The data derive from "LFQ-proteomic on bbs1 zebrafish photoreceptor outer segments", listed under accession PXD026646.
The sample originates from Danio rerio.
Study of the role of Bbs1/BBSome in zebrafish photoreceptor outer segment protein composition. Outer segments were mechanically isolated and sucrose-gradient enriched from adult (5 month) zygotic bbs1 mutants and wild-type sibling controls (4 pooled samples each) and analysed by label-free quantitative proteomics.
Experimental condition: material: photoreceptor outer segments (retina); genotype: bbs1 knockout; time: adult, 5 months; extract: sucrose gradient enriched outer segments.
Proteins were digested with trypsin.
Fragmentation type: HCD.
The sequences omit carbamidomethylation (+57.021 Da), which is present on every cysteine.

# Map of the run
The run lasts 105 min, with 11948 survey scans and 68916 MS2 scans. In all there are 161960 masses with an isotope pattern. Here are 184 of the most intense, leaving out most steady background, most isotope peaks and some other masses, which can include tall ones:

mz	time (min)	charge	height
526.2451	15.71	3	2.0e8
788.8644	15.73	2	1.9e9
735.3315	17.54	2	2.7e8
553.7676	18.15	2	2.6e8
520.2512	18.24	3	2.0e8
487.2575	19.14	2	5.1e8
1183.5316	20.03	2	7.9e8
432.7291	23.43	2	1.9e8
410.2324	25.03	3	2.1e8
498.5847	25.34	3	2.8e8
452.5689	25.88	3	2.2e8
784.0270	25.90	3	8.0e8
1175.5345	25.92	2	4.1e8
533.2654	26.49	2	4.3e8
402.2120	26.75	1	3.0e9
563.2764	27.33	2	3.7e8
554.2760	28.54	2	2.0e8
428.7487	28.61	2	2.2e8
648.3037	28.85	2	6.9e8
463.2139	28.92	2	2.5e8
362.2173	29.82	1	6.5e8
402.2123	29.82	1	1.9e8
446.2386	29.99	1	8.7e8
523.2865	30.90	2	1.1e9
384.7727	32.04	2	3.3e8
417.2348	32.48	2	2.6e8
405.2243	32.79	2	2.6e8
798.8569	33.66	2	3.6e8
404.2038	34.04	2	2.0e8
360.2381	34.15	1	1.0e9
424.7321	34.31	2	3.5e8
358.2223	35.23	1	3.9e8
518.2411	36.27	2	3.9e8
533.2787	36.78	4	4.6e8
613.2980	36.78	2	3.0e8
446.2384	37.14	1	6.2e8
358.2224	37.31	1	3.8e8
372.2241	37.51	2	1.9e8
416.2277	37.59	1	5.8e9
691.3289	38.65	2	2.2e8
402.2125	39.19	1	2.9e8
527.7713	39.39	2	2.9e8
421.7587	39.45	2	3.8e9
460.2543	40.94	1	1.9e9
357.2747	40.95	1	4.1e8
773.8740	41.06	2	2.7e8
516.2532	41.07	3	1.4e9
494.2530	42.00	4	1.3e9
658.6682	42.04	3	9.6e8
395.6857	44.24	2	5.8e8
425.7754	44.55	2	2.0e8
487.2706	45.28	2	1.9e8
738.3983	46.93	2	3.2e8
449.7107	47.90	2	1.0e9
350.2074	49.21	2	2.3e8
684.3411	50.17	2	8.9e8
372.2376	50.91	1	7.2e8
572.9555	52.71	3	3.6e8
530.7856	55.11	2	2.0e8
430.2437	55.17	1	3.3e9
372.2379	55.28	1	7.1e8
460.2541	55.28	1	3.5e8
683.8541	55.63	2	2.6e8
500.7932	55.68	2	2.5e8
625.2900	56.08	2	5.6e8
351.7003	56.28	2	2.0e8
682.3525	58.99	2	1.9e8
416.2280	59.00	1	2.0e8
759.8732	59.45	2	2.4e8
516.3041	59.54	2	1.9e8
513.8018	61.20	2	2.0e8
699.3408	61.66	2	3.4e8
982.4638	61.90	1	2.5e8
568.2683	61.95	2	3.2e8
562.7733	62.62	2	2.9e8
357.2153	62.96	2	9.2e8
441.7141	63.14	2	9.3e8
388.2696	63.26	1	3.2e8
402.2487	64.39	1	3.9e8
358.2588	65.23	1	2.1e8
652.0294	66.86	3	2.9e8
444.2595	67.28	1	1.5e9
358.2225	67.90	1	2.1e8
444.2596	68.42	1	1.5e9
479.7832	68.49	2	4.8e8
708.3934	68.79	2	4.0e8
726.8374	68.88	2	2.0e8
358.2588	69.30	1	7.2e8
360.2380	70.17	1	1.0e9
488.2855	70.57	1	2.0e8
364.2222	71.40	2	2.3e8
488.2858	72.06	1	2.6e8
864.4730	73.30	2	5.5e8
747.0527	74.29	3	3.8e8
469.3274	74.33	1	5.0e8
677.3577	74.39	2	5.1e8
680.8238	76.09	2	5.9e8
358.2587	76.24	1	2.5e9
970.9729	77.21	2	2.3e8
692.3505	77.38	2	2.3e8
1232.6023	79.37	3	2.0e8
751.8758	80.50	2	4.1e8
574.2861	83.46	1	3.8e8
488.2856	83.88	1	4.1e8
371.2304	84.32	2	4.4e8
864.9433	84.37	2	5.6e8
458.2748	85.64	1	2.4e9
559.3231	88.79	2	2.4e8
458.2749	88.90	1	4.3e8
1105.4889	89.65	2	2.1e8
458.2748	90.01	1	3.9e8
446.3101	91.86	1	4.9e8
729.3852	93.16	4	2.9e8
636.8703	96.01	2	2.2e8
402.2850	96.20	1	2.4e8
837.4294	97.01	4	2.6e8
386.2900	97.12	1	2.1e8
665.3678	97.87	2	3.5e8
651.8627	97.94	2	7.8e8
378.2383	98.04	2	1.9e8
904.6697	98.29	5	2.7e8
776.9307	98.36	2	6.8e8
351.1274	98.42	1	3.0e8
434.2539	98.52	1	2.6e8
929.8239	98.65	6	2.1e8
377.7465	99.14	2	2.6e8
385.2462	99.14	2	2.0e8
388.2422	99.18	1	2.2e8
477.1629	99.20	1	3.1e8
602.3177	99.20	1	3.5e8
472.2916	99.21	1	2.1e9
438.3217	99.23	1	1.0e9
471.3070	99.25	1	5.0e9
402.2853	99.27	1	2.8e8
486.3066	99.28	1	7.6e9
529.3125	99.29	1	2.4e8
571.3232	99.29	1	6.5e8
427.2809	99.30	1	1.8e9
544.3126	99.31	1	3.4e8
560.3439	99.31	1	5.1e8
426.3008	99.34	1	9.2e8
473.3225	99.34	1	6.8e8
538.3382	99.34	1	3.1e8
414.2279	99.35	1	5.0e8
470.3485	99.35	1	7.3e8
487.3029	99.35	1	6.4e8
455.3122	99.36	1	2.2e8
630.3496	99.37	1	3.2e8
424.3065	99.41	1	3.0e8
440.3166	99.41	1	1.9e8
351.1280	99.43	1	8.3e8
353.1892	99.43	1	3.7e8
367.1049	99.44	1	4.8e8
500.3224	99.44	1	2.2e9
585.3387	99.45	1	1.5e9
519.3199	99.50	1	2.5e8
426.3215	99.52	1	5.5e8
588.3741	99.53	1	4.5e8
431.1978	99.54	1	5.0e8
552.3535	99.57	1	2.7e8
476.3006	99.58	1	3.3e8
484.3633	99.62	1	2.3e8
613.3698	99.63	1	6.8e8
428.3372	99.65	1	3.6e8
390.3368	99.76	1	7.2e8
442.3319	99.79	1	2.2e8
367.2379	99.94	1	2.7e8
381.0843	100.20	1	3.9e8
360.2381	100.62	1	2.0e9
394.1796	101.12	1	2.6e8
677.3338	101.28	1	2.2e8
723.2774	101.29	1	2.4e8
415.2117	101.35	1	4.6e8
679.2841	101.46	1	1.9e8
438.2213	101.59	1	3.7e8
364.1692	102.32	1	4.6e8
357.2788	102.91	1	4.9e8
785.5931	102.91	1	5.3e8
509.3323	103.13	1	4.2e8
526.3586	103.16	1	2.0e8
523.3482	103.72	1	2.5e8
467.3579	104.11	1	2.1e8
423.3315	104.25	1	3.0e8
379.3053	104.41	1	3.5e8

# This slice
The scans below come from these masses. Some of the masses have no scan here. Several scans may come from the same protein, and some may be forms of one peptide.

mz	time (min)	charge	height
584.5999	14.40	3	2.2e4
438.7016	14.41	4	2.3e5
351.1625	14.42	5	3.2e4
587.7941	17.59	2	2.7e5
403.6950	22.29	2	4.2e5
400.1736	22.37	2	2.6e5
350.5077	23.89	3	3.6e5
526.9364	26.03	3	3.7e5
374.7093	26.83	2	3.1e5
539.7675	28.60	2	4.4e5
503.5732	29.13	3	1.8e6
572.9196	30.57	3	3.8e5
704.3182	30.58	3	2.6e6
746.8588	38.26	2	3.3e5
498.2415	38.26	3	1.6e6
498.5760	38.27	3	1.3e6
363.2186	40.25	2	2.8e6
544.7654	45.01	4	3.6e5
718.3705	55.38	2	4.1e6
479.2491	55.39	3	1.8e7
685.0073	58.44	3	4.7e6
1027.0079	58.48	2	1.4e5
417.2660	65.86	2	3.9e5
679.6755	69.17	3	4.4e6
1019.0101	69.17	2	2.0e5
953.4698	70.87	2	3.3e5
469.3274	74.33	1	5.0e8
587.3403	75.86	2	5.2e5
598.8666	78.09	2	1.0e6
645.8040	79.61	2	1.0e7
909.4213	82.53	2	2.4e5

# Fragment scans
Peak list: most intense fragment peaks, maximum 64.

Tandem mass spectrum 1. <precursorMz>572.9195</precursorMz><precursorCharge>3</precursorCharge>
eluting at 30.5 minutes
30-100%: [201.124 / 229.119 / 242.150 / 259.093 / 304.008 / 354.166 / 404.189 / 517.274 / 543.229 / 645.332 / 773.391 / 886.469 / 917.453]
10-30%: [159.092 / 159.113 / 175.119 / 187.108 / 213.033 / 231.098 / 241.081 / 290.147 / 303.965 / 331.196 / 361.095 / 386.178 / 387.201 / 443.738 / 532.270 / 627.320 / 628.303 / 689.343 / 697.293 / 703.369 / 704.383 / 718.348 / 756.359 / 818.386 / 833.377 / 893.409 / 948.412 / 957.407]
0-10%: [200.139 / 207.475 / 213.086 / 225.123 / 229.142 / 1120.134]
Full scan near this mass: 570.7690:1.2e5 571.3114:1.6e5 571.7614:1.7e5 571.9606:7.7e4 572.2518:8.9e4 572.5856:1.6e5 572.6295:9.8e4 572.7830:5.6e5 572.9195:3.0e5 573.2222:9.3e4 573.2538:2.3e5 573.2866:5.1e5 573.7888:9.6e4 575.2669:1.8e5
Fragment assignments:
159.092  W immonium
331.196  y3
532.270  y5
543.229  b5
697.293  b7
718.348  y6
833.377  y7
948.412  y8
Best hit: HYQGGPGADDWSNPSK as its M+1 isotope, highly likely
Protein: Protein-serine/threonine kinase (pdk3a, A0A2R8QMA3)

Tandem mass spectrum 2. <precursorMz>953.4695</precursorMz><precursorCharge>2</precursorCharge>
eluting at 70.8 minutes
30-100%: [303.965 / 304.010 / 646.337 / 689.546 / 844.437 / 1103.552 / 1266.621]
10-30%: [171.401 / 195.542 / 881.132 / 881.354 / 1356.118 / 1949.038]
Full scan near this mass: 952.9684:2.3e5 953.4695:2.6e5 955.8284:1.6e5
Fragment assignments:
646.337  y6
844.437  y8
1103.552  y11
1266.621  y12
Best hit: LFNYTYSTAPTPSLDSK as its M+1 isotope, highly likely
Protein: Protein-serine/threonine kinase (pdk3a, A0A2R8QMA3)

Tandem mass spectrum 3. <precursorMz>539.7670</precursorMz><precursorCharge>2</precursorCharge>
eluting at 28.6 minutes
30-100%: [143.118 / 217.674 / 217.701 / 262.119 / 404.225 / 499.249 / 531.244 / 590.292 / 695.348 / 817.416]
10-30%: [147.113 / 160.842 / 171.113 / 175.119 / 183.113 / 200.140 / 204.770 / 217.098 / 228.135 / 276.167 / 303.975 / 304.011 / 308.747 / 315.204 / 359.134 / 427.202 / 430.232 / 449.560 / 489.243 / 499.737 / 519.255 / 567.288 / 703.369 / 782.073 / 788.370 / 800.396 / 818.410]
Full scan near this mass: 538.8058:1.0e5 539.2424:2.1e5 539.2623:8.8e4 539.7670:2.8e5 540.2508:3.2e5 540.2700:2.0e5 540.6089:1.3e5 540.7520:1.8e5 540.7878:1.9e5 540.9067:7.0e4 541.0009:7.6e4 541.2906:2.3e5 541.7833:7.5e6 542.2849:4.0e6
Fragment assignments:
175.119  y1
262.119  b2
359.134  b3-NH3
404.225  y3
489.243  b4
519.255  y4
531.244  parent-NH3^2+
590.292  y5
703.369  y6
800.396  y7-NH3
817.416  y7
Best hit: FNNLADTQR, almost certain
Protein: Sphingomyelin phosphodiesterase 3 isoform X1 (smpd3, A0AC58IVR7)

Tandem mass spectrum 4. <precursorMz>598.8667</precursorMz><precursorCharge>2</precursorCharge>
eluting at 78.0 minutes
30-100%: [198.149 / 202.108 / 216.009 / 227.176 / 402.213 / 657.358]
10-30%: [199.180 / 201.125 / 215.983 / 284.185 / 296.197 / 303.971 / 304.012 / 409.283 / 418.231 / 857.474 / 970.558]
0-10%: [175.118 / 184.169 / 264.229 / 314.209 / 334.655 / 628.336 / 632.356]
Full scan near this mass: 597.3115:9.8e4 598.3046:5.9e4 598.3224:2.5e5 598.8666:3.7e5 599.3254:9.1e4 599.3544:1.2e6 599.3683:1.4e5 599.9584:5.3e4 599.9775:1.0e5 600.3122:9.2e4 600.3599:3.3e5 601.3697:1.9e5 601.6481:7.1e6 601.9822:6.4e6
Fragment assignments:
199.180  a2
227.176  b2
296.197  LLS-H2O internal
314.209  LLS internal
409.283  b4-H2O
418.231  y4
657.358  y7
857.474  y9
970.558  y10
Best hit: LLLSLPAAPSSK, highly likely
Protein: Optic atrophy 3 protein homolog (opa3, Q1L9A2)

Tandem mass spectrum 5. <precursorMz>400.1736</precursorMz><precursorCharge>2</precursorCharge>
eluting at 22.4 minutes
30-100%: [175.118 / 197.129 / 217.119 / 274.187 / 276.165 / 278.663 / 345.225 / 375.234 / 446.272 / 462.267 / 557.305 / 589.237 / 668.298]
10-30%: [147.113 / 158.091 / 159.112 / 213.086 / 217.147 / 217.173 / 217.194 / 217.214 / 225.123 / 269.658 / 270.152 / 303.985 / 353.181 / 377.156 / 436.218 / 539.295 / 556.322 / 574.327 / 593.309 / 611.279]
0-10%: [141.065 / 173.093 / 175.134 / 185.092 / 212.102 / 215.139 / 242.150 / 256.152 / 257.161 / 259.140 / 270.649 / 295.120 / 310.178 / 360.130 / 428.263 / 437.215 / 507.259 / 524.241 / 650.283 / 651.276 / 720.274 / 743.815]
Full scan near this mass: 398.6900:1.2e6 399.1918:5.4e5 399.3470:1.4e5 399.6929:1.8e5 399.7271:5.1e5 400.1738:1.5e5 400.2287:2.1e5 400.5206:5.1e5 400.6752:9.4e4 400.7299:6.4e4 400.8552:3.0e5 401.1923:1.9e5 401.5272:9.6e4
Fragment assignments:
158.091  y1-NH3
175.118  y1
437.215  y3
524.241  y4
611.279  y5
650.283  y6-H2O
651.276  y6-NH3
668.298  y6
Best hit: MGSSFDR, almost certain
Protein: Heterogeneous nuclear ribonucleoprotein M (hnrnpm, F1R2E0)

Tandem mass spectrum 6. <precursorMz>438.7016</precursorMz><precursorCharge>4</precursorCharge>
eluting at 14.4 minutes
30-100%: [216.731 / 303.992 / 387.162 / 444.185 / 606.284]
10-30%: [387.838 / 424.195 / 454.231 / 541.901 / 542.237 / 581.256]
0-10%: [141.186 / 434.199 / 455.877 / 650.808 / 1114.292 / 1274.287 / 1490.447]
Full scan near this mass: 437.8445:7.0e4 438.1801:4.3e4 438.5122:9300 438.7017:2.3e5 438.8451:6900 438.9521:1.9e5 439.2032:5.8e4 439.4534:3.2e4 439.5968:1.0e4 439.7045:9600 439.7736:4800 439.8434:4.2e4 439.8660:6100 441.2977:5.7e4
Fragment assignments:
387.162  b3
387.838  b10^3+
434.199  parent-H2O^4+
444.185  b4
454.231  y4
455.877  y12^3+
581.256  b10^2+
606.284  y10^2+
Best hit: RDDGPPHRDDHYGSK, highly likely
Protein: RNA-binding motif protein, X chromosome (rbmx, Q7ZWA3)

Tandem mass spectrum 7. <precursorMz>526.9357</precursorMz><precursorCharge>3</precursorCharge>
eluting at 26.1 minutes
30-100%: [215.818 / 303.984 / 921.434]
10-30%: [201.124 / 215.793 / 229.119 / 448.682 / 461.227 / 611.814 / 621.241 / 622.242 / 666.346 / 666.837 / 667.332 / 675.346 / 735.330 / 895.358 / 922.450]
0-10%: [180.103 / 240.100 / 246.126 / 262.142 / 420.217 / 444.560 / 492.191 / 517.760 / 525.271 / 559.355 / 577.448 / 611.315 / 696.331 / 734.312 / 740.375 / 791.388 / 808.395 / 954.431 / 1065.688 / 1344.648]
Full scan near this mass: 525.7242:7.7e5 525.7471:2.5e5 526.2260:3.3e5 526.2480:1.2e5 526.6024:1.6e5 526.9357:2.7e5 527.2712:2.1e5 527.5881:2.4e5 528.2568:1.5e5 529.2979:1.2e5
Fragment assignments:
201.124  a2
229.119  b2
420.217  y4
461.227  y8^2+
525.271  y9^2+
611.315  y11^2+
611.814  y11^2+ M+1
666.346  y12-H2O^2+
666.837  y12-NH3^2+
675.346  y12^2+
696.331  y6
921.434  y8
Best hit: VEQATKPQFETSGR as its M+1 isotope, highly likely
Protein: RNA-binding motif protein, X chromosome (rbmx, Q7ZWA3)

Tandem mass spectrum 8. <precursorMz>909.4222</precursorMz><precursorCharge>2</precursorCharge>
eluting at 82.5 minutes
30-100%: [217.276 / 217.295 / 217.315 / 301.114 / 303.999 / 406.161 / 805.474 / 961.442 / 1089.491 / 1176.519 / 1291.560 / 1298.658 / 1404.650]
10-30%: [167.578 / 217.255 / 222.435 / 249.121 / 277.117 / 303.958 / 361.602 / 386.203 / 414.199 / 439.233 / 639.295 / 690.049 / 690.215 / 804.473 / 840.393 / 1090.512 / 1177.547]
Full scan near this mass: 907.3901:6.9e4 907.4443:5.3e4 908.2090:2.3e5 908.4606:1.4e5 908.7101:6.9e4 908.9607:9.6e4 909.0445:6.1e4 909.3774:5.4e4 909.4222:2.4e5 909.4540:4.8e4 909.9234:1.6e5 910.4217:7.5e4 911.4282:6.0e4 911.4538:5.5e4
Fragment assignments:
301.114  b3
386.203  a4
414.199  b4
439.233  y3
961.442  y7
1089.491  y9
1176.519  y10
1291.560  y11
1404.650  y12
Best hit: GENLLDSGAPFYDTYR, highly likely
Protein: Alpha-methylacyl-CoA racemase isoform X1 (amacr, A0AC58I916)

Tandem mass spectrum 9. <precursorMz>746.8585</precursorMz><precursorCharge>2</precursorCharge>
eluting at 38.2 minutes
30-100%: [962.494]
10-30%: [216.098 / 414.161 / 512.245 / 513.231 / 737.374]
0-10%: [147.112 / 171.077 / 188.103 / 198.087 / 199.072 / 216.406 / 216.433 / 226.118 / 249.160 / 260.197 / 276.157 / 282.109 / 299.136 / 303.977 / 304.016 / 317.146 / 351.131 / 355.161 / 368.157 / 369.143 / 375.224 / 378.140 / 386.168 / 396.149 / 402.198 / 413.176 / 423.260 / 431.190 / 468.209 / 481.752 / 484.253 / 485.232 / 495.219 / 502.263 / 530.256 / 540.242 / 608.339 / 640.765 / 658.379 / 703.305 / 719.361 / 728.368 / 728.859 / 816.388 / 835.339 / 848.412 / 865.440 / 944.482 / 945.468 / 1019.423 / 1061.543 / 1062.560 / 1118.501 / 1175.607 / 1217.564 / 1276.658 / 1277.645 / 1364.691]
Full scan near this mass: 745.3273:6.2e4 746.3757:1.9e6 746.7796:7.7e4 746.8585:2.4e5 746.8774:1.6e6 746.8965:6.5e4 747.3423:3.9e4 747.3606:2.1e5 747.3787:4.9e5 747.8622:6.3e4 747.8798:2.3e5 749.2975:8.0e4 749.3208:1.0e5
Fragment assignments:
147.112  y1
276.157  y2
375.224  y3
658.379  y6
835.339  b7
1019.423  b9
1118.501  b10
1217.564  b11
Best hit: RYGPMDDPSVVEK, highly likely
Protein: Glutathione peroxidase (gpx4b, A0A8M1N743)
Likely co-fragmented peptide: QSTNVPQEGQYLK (2+, m/z 746.38): b2 216.098, y2 260.197, b3 317.146, y3 423.260, b4 431.190, b5 530.256, y5 608.339, y7 865.440, y8 962.494, y10 1175.607, y11 1276.658

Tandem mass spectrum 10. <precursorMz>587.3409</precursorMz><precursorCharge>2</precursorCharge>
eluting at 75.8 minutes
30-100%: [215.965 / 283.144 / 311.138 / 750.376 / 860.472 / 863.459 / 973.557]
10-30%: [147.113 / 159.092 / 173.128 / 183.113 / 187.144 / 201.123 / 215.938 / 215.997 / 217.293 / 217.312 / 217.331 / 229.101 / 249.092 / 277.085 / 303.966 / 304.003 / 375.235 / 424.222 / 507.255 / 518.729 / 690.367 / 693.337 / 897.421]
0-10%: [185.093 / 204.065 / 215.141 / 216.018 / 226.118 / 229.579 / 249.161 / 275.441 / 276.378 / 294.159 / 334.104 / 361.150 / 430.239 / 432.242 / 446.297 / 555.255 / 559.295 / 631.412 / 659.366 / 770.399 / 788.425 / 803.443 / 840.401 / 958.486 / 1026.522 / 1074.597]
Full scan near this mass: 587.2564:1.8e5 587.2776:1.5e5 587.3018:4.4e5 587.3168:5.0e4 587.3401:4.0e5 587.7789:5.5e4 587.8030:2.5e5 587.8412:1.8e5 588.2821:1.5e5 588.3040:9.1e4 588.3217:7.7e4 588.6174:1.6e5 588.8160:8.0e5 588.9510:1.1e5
Fragment assignments:
147.113  y1
173.128  a2
183.113  b2-H2O
201.123  b2
446.297  y4
690.367  y6
803.443  y7
860.472  y8
973.557  y9
1074.597  y10
Best hit: VTLGIEDLSVK, almost certain
Protein: Protein-serine/threonine kinase (pdk3a, A0A2R8QMA3)

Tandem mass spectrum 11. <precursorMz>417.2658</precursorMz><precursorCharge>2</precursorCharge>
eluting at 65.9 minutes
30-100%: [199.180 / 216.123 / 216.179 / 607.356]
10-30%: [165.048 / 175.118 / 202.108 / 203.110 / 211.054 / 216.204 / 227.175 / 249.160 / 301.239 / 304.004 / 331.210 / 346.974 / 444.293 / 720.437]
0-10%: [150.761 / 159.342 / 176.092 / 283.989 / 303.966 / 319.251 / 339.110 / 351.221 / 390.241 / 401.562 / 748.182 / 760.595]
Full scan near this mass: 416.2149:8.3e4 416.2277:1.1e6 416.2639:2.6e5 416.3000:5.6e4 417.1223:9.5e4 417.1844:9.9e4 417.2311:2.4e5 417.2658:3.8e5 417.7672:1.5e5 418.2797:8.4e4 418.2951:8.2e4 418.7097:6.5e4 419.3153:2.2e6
Fragment assignments:
175.118  y1
199.180  a2
227.175  b2
331.210  y3
390.241  b3
444.293  y4
607.356  y5
720.437  y6
Best hit: LLYLGVR, almost certain
Protein: Optic atrophy 3 protein homolog (opa3, Q1L9A2)

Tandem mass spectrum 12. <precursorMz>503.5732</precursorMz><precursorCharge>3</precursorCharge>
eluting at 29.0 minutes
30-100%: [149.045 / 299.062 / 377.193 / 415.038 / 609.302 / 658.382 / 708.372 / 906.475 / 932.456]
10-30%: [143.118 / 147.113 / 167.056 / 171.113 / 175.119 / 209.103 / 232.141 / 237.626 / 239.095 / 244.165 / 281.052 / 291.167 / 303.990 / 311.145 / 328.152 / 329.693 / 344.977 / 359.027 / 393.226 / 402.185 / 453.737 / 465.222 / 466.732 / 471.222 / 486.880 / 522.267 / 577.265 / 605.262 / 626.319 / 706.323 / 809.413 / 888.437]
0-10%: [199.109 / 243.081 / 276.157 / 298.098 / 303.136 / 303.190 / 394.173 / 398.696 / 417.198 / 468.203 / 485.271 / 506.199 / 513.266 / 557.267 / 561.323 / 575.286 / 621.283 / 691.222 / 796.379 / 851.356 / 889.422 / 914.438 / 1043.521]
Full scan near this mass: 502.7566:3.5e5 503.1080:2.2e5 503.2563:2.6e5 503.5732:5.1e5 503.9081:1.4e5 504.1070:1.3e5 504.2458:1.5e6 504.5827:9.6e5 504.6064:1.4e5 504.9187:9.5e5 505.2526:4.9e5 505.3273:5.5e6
Compared with scan 9, this peptide measures about 16.00 Da heavier. Shared peaks include that scan's y1, y2 and y6.
Fragment assignments:
147.113  y1
237.626  b4^2+
276.157  y2
311.145  b5^2+
329.693  y6^2+
377.193  b3
561.323  y5
621.283  b5
658.382  y6
888.437  y8
Best hit: RYGPM(ox)DDPSVVEK, almost certain
Protein: Glutathione peroxidase (gpx4b, A0A8M1N743)
Likely co-fragmented peptide: VCHAHPTVSEAFR (3+, m/z 504.25): y1 175.119, y3 393.226, b4 468.203, y4 522.267, b5 605.262, y5 609.302, y6 708.372, y7 809.413, y8 906.475

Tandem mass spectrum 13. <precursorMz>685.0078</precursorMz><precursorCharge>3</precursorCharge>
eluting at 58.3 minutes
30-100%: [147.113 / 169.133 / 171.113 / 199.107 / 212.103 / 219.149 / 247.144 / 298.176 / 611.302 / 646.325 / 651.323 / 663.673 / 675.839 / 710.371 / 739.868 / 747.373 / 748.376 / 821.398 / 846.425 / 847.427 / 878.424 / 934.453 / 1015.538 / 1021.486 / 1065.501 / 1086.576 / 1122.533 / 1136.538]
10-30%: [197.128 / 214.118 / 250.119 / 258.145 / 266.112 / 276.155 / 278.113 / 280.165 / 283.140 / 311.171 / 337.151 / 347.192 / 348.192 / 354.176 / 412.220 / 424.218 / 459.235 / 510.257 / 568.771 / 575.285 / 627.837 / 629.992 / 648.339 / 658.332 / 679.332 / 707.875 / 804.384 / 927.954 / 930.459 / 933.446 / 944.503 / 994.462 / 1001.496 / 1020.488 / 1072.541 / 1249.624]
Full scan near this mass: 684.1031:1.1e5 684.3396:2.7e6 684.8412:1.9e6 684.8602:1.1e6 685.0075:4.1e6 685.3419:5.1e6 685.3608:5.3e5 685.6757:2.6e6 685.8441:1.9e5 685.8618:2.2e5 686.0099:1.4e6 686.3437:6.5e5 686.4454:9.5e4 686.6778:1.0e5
Fragment assignments:
147.113  y1
169.133  PV-CO internal
171.113  a2
197.128  PV internal
199.107  b2
214.118  VN internal
250.119  NY-CO internal
258.145  y2-H2O
276.155  y2
278.113  NY internal
280.165  b3-H2O
298.176  b3
311.171  PVN internal
347.192  y3
412.220  b4
424.218  y7^2+
510.257  y4
568.771  y10^2+
575.285  b5
611.302  y5
651.323  y17^3+
663.673  parent-CH4SO^3+
679.332  parent-NH3^3+
710.371  y6
739.868  y13^2+
804.384  b7
821.398  y14^2+
846.425  y15-CH4SO^2+
847.427  y7
878.424  y15^2+
927.954  y16^2+
994.462  y8
1001.496  y9-CH4SO
1065.501  y9
1072.541  y10-CH4SO
1136.538  y10
1249.624  y11
Best hit: TPVNYTQLAAM(ox)HVTYAEK, almost certain
Protein: Glutathione peroxidase (gpx4b, A0A8M1N743)
Likely co-fragmented peptide: VFTSWTGGGAAASR (2+, m/z 684.34): b2 247.144, b3 348.192, y8 646.325, y9 747.373, y10 933.446, y11 1020.488

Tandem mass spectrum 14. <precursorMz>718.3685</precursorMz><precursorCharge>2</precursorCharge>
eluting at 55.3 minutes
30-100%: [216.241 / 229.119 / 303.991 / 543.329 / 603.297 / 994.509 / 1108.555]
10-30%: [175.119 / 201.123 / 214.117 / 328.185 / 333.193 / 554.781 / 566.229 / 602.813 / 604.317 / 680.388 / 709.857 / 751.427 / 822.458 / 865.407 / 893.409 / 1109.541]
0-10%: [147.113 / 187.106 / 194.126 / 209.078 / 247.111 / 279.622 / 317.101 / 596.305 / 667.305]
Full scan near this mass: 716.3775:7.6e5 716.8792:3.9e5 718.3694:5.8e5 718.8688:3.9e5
Fragment assignments:
147.113  y1
201.123  a2
214.117  VN internal
229.119  b2
328.185  b3
333.193  y2
543.329  y4
554.781  y10^2+
604.317  y11^2+
667.305  b7-H2O
680.388  y5
709.857  parent-NH3^2+
751.427  y6
822.458  y7
893.409  b9
994.509  y9
1108.555  y10
Best hit: IDVNGDAAHPLWK, almost certain
Protein: Glutathione peroxidase (gpx4b, A0A8M1N743)

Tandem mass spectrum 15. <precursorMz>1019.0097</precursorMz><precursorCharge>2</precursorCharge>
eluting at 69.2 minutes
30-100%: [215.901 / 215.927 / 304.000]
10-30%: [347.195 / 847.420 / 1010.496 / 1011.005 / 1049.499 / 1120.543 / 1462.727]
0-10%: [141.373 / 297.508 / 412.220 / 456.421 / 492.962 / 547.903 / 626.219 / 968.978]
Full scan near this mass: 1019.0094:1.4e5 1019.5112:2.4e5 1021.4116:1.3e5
Relative to scan 13, the neutral mass is about 16.00 Da lighter. Shared peaks include that scan's b4, y3 and y7. Moved by the same mass: that scan's y9 to 1049.499, y10 to 1120.543.
Fragment assignments:
347.195  y3
412.220  b4
847.420  y7
1010.496  parent-NH3^2+
1011.005  parent-NH3^2+ M+1
1049.499  y9
1120.543  y10
1462.727  y13
Best hit: TPVNYTQLAAMHVTYAEK, highly likely
Protein: Glutathione peroxidase (gpx4b, A0A8M1N743)

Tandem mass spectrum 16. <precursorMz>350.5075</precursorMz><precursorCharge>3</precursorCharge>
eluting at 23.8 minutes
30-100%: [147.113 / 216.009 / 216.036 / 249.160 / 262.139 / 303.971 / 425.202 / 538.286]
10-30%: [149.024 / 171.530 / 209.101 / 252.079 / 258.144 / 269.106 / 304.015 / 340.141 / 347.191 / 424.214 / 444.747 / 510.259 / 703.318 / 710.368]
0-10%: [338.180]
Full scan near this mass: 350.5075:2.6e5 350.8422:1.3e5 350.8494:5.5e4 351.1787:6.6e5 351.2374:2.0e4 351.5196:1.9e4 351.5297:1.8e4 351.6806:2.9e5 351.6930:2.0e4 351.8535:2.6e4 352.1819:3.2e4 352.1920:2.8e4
Against scan 13, the neutral mass is about 1003.50 Da lighter. Shared peaks include that scan's y1, y3, y4, y6 and y7^2+.
Fragment assignments:
147.113  y1
258.144  y2-H2O
338.180  HVT internal
340.141  b3
347.191  y3
424.214  y7^2+
510.259  y4
703.318  b6
710.368  y6
Best hit: AMHVTYAEK, almost certain
Protein: Glutathione peroxidase (gpx4b, A0A8M1N743)

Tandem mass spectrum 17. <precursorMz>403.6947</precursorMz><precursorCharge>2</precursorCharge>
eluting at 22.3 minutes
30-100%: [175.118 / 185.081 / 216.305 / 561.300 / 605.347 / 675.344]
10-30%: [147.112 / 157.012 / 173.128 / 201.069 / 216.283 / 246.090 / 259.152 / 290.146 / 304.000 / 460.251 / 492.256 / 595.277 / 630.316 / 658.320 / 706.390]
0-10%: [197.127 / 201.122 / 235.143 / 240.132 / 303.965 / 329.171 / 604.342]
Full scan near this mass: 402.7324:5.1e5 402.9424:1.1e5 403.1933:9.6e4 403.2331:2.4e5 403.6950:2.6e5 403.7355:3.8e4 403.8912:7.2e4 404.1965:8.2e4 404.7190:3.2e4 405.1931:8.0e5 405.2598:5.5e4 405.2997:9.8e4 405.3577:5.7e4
Fragment assignments:
175.118  y1
246.090  b2
290.146  y2
329.171  y6-H2O^2+
460.251  y4
561.300  y5
658.320  y6-NH3
675.344  y6
Best hit: MNTGLDR, almost certain
Protein: Heterogeneous nuclear ribonucleoprotein M (hnrnpm, F1R2E0)

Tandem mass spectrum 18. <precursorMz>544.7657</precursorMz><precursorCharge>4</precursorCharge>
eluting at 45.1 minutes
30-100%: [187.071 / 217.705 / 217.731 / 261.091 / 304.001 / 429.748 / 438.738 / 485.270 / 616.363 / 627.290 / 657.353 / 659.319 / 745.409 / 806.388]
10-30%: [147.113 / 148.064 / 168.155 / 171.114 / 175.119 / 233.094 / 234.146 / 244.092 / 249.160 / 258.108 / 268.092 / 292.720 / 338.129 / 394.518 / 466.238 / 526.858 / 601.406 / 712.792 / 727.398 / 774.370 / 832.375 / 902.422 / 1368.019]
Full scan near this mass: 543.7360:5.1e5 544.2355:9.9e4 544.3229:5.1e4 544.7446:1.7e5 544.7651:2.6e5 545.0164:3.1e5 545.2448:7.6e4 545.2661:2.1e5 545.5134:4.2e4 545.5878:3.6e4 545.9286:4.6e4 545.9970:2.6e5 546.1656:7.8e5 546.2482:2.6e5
Fragment assignments: nothing assigned
Best hit: no confident match

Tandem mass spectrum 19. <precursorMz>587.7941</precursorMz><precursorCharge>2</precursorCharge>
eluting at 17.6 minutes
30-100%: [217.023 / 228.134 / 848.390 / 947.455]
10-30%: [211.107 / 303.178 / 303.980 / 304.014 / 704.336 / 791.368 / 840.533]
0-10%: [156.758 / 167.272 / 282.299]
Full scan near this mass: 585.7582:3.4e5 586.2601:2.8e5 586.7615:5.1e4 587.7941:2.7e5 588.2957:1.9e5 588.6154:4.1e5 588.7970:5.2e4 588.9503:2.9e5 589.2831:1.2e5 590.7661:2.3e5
Fragment assignments:
211.107  b2-NH3
228.134  b2
303.178  y2
704.336  y6
791.368  y7
848.390  y8
947.455  y9
Best hit: VQVGSSAQDQR, almost certain
Protein: Sphingomyelin phosphodiesterase 3 isoform X1 (smpd3, A0AC58IVR7)

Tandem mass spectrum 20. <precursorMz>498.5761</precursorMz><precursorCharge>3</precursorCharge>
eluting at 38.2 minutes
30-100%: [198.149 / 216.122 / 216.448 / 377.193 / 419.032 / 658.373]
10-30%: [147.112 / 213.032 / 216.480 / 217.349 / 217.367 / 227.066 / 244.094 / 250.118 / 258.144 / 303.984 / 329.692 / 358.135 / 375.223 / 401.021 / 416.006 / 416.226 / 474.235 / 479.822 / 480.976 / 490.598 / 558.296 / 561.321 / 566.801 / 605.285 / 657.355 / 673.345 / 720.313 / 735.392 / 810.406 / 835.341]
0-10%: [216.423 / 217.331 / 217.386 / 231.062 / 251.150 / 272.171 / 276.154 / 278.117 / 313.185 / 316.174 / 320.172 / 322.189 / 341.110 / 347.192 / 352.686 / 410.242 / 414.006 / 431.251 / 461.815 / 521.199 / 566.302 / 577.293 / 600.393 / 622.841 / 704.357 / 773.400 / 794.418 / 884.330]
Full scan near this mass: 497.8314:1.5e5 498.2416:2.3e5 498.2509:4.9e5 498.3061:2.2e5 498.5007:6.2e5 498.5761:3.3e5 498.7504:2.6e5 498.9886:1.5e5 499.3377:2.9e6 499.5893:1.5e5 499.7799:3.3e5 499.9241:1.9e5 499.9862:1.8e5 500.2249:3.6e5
Fragment assignments:
147.112  y1
258.144  y2-H2O
276.154  y2
320.172  b2
329.692  y6^2+
375.223  y3
377.193  b3
561.321  y5
577.293  a5
605.285  b5
658.373  y6
720.313  b6
773.400  y7
835.341  b7
Best hit: RYGPMDDPSVVEK as its M+1 isotope, almost certain
Protein: Glutathione peroxidase (gpx4b, A0A8M1N743)

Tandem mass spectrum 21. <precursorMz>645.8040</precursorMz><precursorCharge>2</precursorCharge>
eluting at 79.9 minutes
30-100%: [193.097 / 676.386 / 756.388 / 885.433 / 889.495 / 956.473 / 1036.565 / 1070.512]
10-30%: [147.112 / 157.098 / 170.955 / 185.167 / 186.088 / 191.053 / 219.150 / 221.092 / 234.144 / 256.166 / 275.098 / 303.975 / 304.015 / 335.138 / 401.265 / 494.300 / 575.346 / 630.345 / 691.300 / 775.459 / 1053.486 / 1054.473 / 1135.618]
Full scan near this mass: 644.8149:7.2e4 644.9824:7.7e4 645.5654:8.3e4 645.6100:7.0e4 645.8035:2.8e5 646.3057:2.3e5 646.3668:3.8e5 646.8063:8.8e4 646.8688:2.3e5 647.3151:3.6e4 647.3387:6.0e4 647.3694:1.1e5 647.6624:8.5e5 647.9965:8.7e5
Fragment assignments:
147.112  y1
186.088  NA internal
193.097  a2
221.092  b2
234.144  y2
335.138  b3
494.300  y4
756.388  y6
885.433  y7
956.473  y8
1053.486  y9-NH3
1070.512  y9
Best hit: GYNAEFDLFSK, almost certain
Protein: Glutathione peroxidase (gpx4b, A0A8M1N743)

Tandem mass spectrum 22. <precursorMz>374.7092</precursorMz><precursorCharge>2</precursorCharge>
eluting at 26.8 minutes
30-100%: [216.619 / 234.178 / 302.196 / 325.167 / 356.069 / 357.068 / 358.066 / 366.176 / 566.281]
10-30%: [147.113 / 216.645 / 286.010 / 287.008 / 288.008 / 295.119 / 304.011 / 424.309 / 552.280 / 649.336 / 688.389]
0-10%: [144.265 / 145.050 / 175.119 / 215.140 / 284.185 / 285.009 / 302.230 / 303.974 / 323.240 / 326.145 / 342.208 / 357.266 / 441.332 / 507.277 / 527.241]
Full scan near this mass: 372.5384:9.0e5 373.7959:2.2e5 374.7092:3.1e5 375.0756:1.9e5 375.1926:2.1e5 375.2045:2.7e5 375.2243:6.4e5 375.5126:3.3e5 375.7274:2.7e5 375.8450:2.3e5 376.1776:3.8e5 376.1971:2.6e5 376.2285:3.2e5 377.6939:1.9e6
Fragment assignments: nothing assigned
Best hit: not identified

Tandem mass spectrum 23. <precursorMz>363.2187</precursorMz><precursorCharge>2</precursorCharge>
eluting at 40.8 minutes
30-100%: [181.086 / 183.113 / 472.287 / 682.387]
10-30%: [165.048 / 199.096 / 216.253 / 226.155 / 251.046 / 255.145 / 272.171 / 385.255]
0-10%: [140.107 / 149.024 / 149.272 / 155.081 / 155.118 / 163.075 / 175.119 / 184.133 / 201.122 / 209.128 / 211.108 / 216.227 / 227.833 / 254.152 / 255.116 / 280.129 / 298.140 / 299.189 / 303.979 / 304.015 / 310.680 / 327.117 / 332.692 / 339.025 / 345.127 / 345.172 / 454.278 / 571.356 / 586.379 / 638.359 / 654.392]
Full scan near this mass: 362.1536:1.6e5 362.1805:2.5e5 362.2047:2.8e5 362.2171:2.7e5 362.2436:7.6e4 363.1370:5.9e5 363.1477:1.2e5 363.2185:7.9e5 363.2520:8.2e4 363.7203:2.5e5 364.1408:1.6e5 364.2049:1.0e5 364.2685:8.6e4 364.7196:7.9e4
Fragment assignments: nothing assigned
Best hit: no confident match

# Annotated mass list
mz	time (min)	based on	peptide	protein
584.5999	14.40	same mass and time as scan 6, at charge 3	RDDGPPHRDDHYGSK	rbmx
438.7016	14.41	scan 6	RDDGPPHRDDHYGSK	rbmx
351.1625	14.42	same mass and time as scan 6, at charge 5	RDDGPPHRDDHYGSK	rbmx
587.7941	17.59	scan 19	VQVGSSAQDQR	smpd3
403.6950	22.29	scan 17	MNTGLDR	hnrnpm
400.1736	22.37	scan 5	MGSSFDR	hnrnpm
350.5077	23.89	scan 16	AMHVTYAEK	gpx4b
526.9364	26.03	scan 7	VEQATKPQFETSGR as its M+1 isotope	rbmx
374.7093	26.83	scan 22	unknown	-
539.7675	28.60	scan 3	FNNLADTQR	smpd3
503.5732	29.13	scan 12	RYGPM(ox)DDPSVVEK	gpx4b
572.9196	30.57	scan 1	HYQGGPGADDWSNPSK as its M+1 isotope	pdk3a
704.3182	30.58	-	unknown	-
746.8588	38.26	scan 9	RYGPMDDPSVVEK	gpx4b
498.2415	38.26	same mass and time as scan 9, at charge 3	RYGPMDDPSVVEK	gpx4b
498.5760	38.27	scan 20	RYGPMDDPSVVEK as its M+1 isotope	gpx4b
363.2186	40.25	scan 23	unknown	-
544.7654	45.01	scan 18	unknown	-
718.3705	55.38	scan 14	IDVNGDAAHPLWK	gpx4b
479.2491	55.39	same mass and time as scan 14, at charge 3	IDVNGDAAHPLWK	gpx4b
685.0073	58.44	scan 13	TPVNYTQLAAM(ox)HVTYAEK	gpx4b
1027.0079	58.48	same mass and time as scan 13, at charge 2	TPVNYTQLAAM(ox)HVTYAEK	gpx4b
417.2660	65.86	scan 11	LLYLGVR	opa3
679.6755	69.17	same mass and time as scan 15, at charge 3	TPVNYTQLAAMHVTYAEK	gpx4b
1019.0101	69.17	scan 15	TPVNYTQLAAMHVTYAEK	gpx4b
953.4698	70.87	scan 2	LFNYTYSTAPTPSLDSK as its M+1 isotope	pdk3a
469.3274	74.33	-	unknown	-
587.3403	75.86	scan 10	VTLGIEDLSVK	pdk3a
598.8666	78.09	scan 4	LLLSLPAAPSSK	opa3
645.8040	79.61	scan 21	GYNAEFDLFSK	gpx4b
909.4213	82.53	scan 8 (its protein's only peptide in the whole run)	GENLLDSGAPFYDTYR	amacr (rests on one peptide)

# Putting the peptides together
- Scans 1, 2 and 10: 3 peptides of Protein-serine/threonine kinase (pdk3a, A0A2R8QMA3). These scans cover residues 274-284, 300-316 and 378-393 of its 405 residues.
- Scans 3 and 19: 2 peptides of Sphingomyelin phosphodiesterase 3 isoform X1 (smpd3, A0AC58IVR7). These scans cover residues 146-154 and 467-477 of its 684 residues.
- Scans 4 and 11: 2 peptides of Optic atrophy 3 protein homolog (opa3, Q1L9A2). These scans cover residues 11-17 and 146-157 of its 157 residues.
- Scans 5 and 17: 2 peptides of Heterogeneous nuclear ribonucleoprotein M (hnrnpm, F1R2E0). These scans cover residues 492-498 and 558-564 of its 715 residues.
- Scans 6 and 7: 2 peptides of RNA-binding motif protein, X chromosome (rbmx, Q7ZWA3). These scans cover residues 81-94 and 185-199 of its 379 residues.
- Scans 9, 12, 13, 14, 15, 16, 20 and 21: 5 peptides of Glutathione peroxidase (gpx4b, A0A8M1N743). These scans cover residues 70-87, 116-139 and 173-185 of its 191 residues.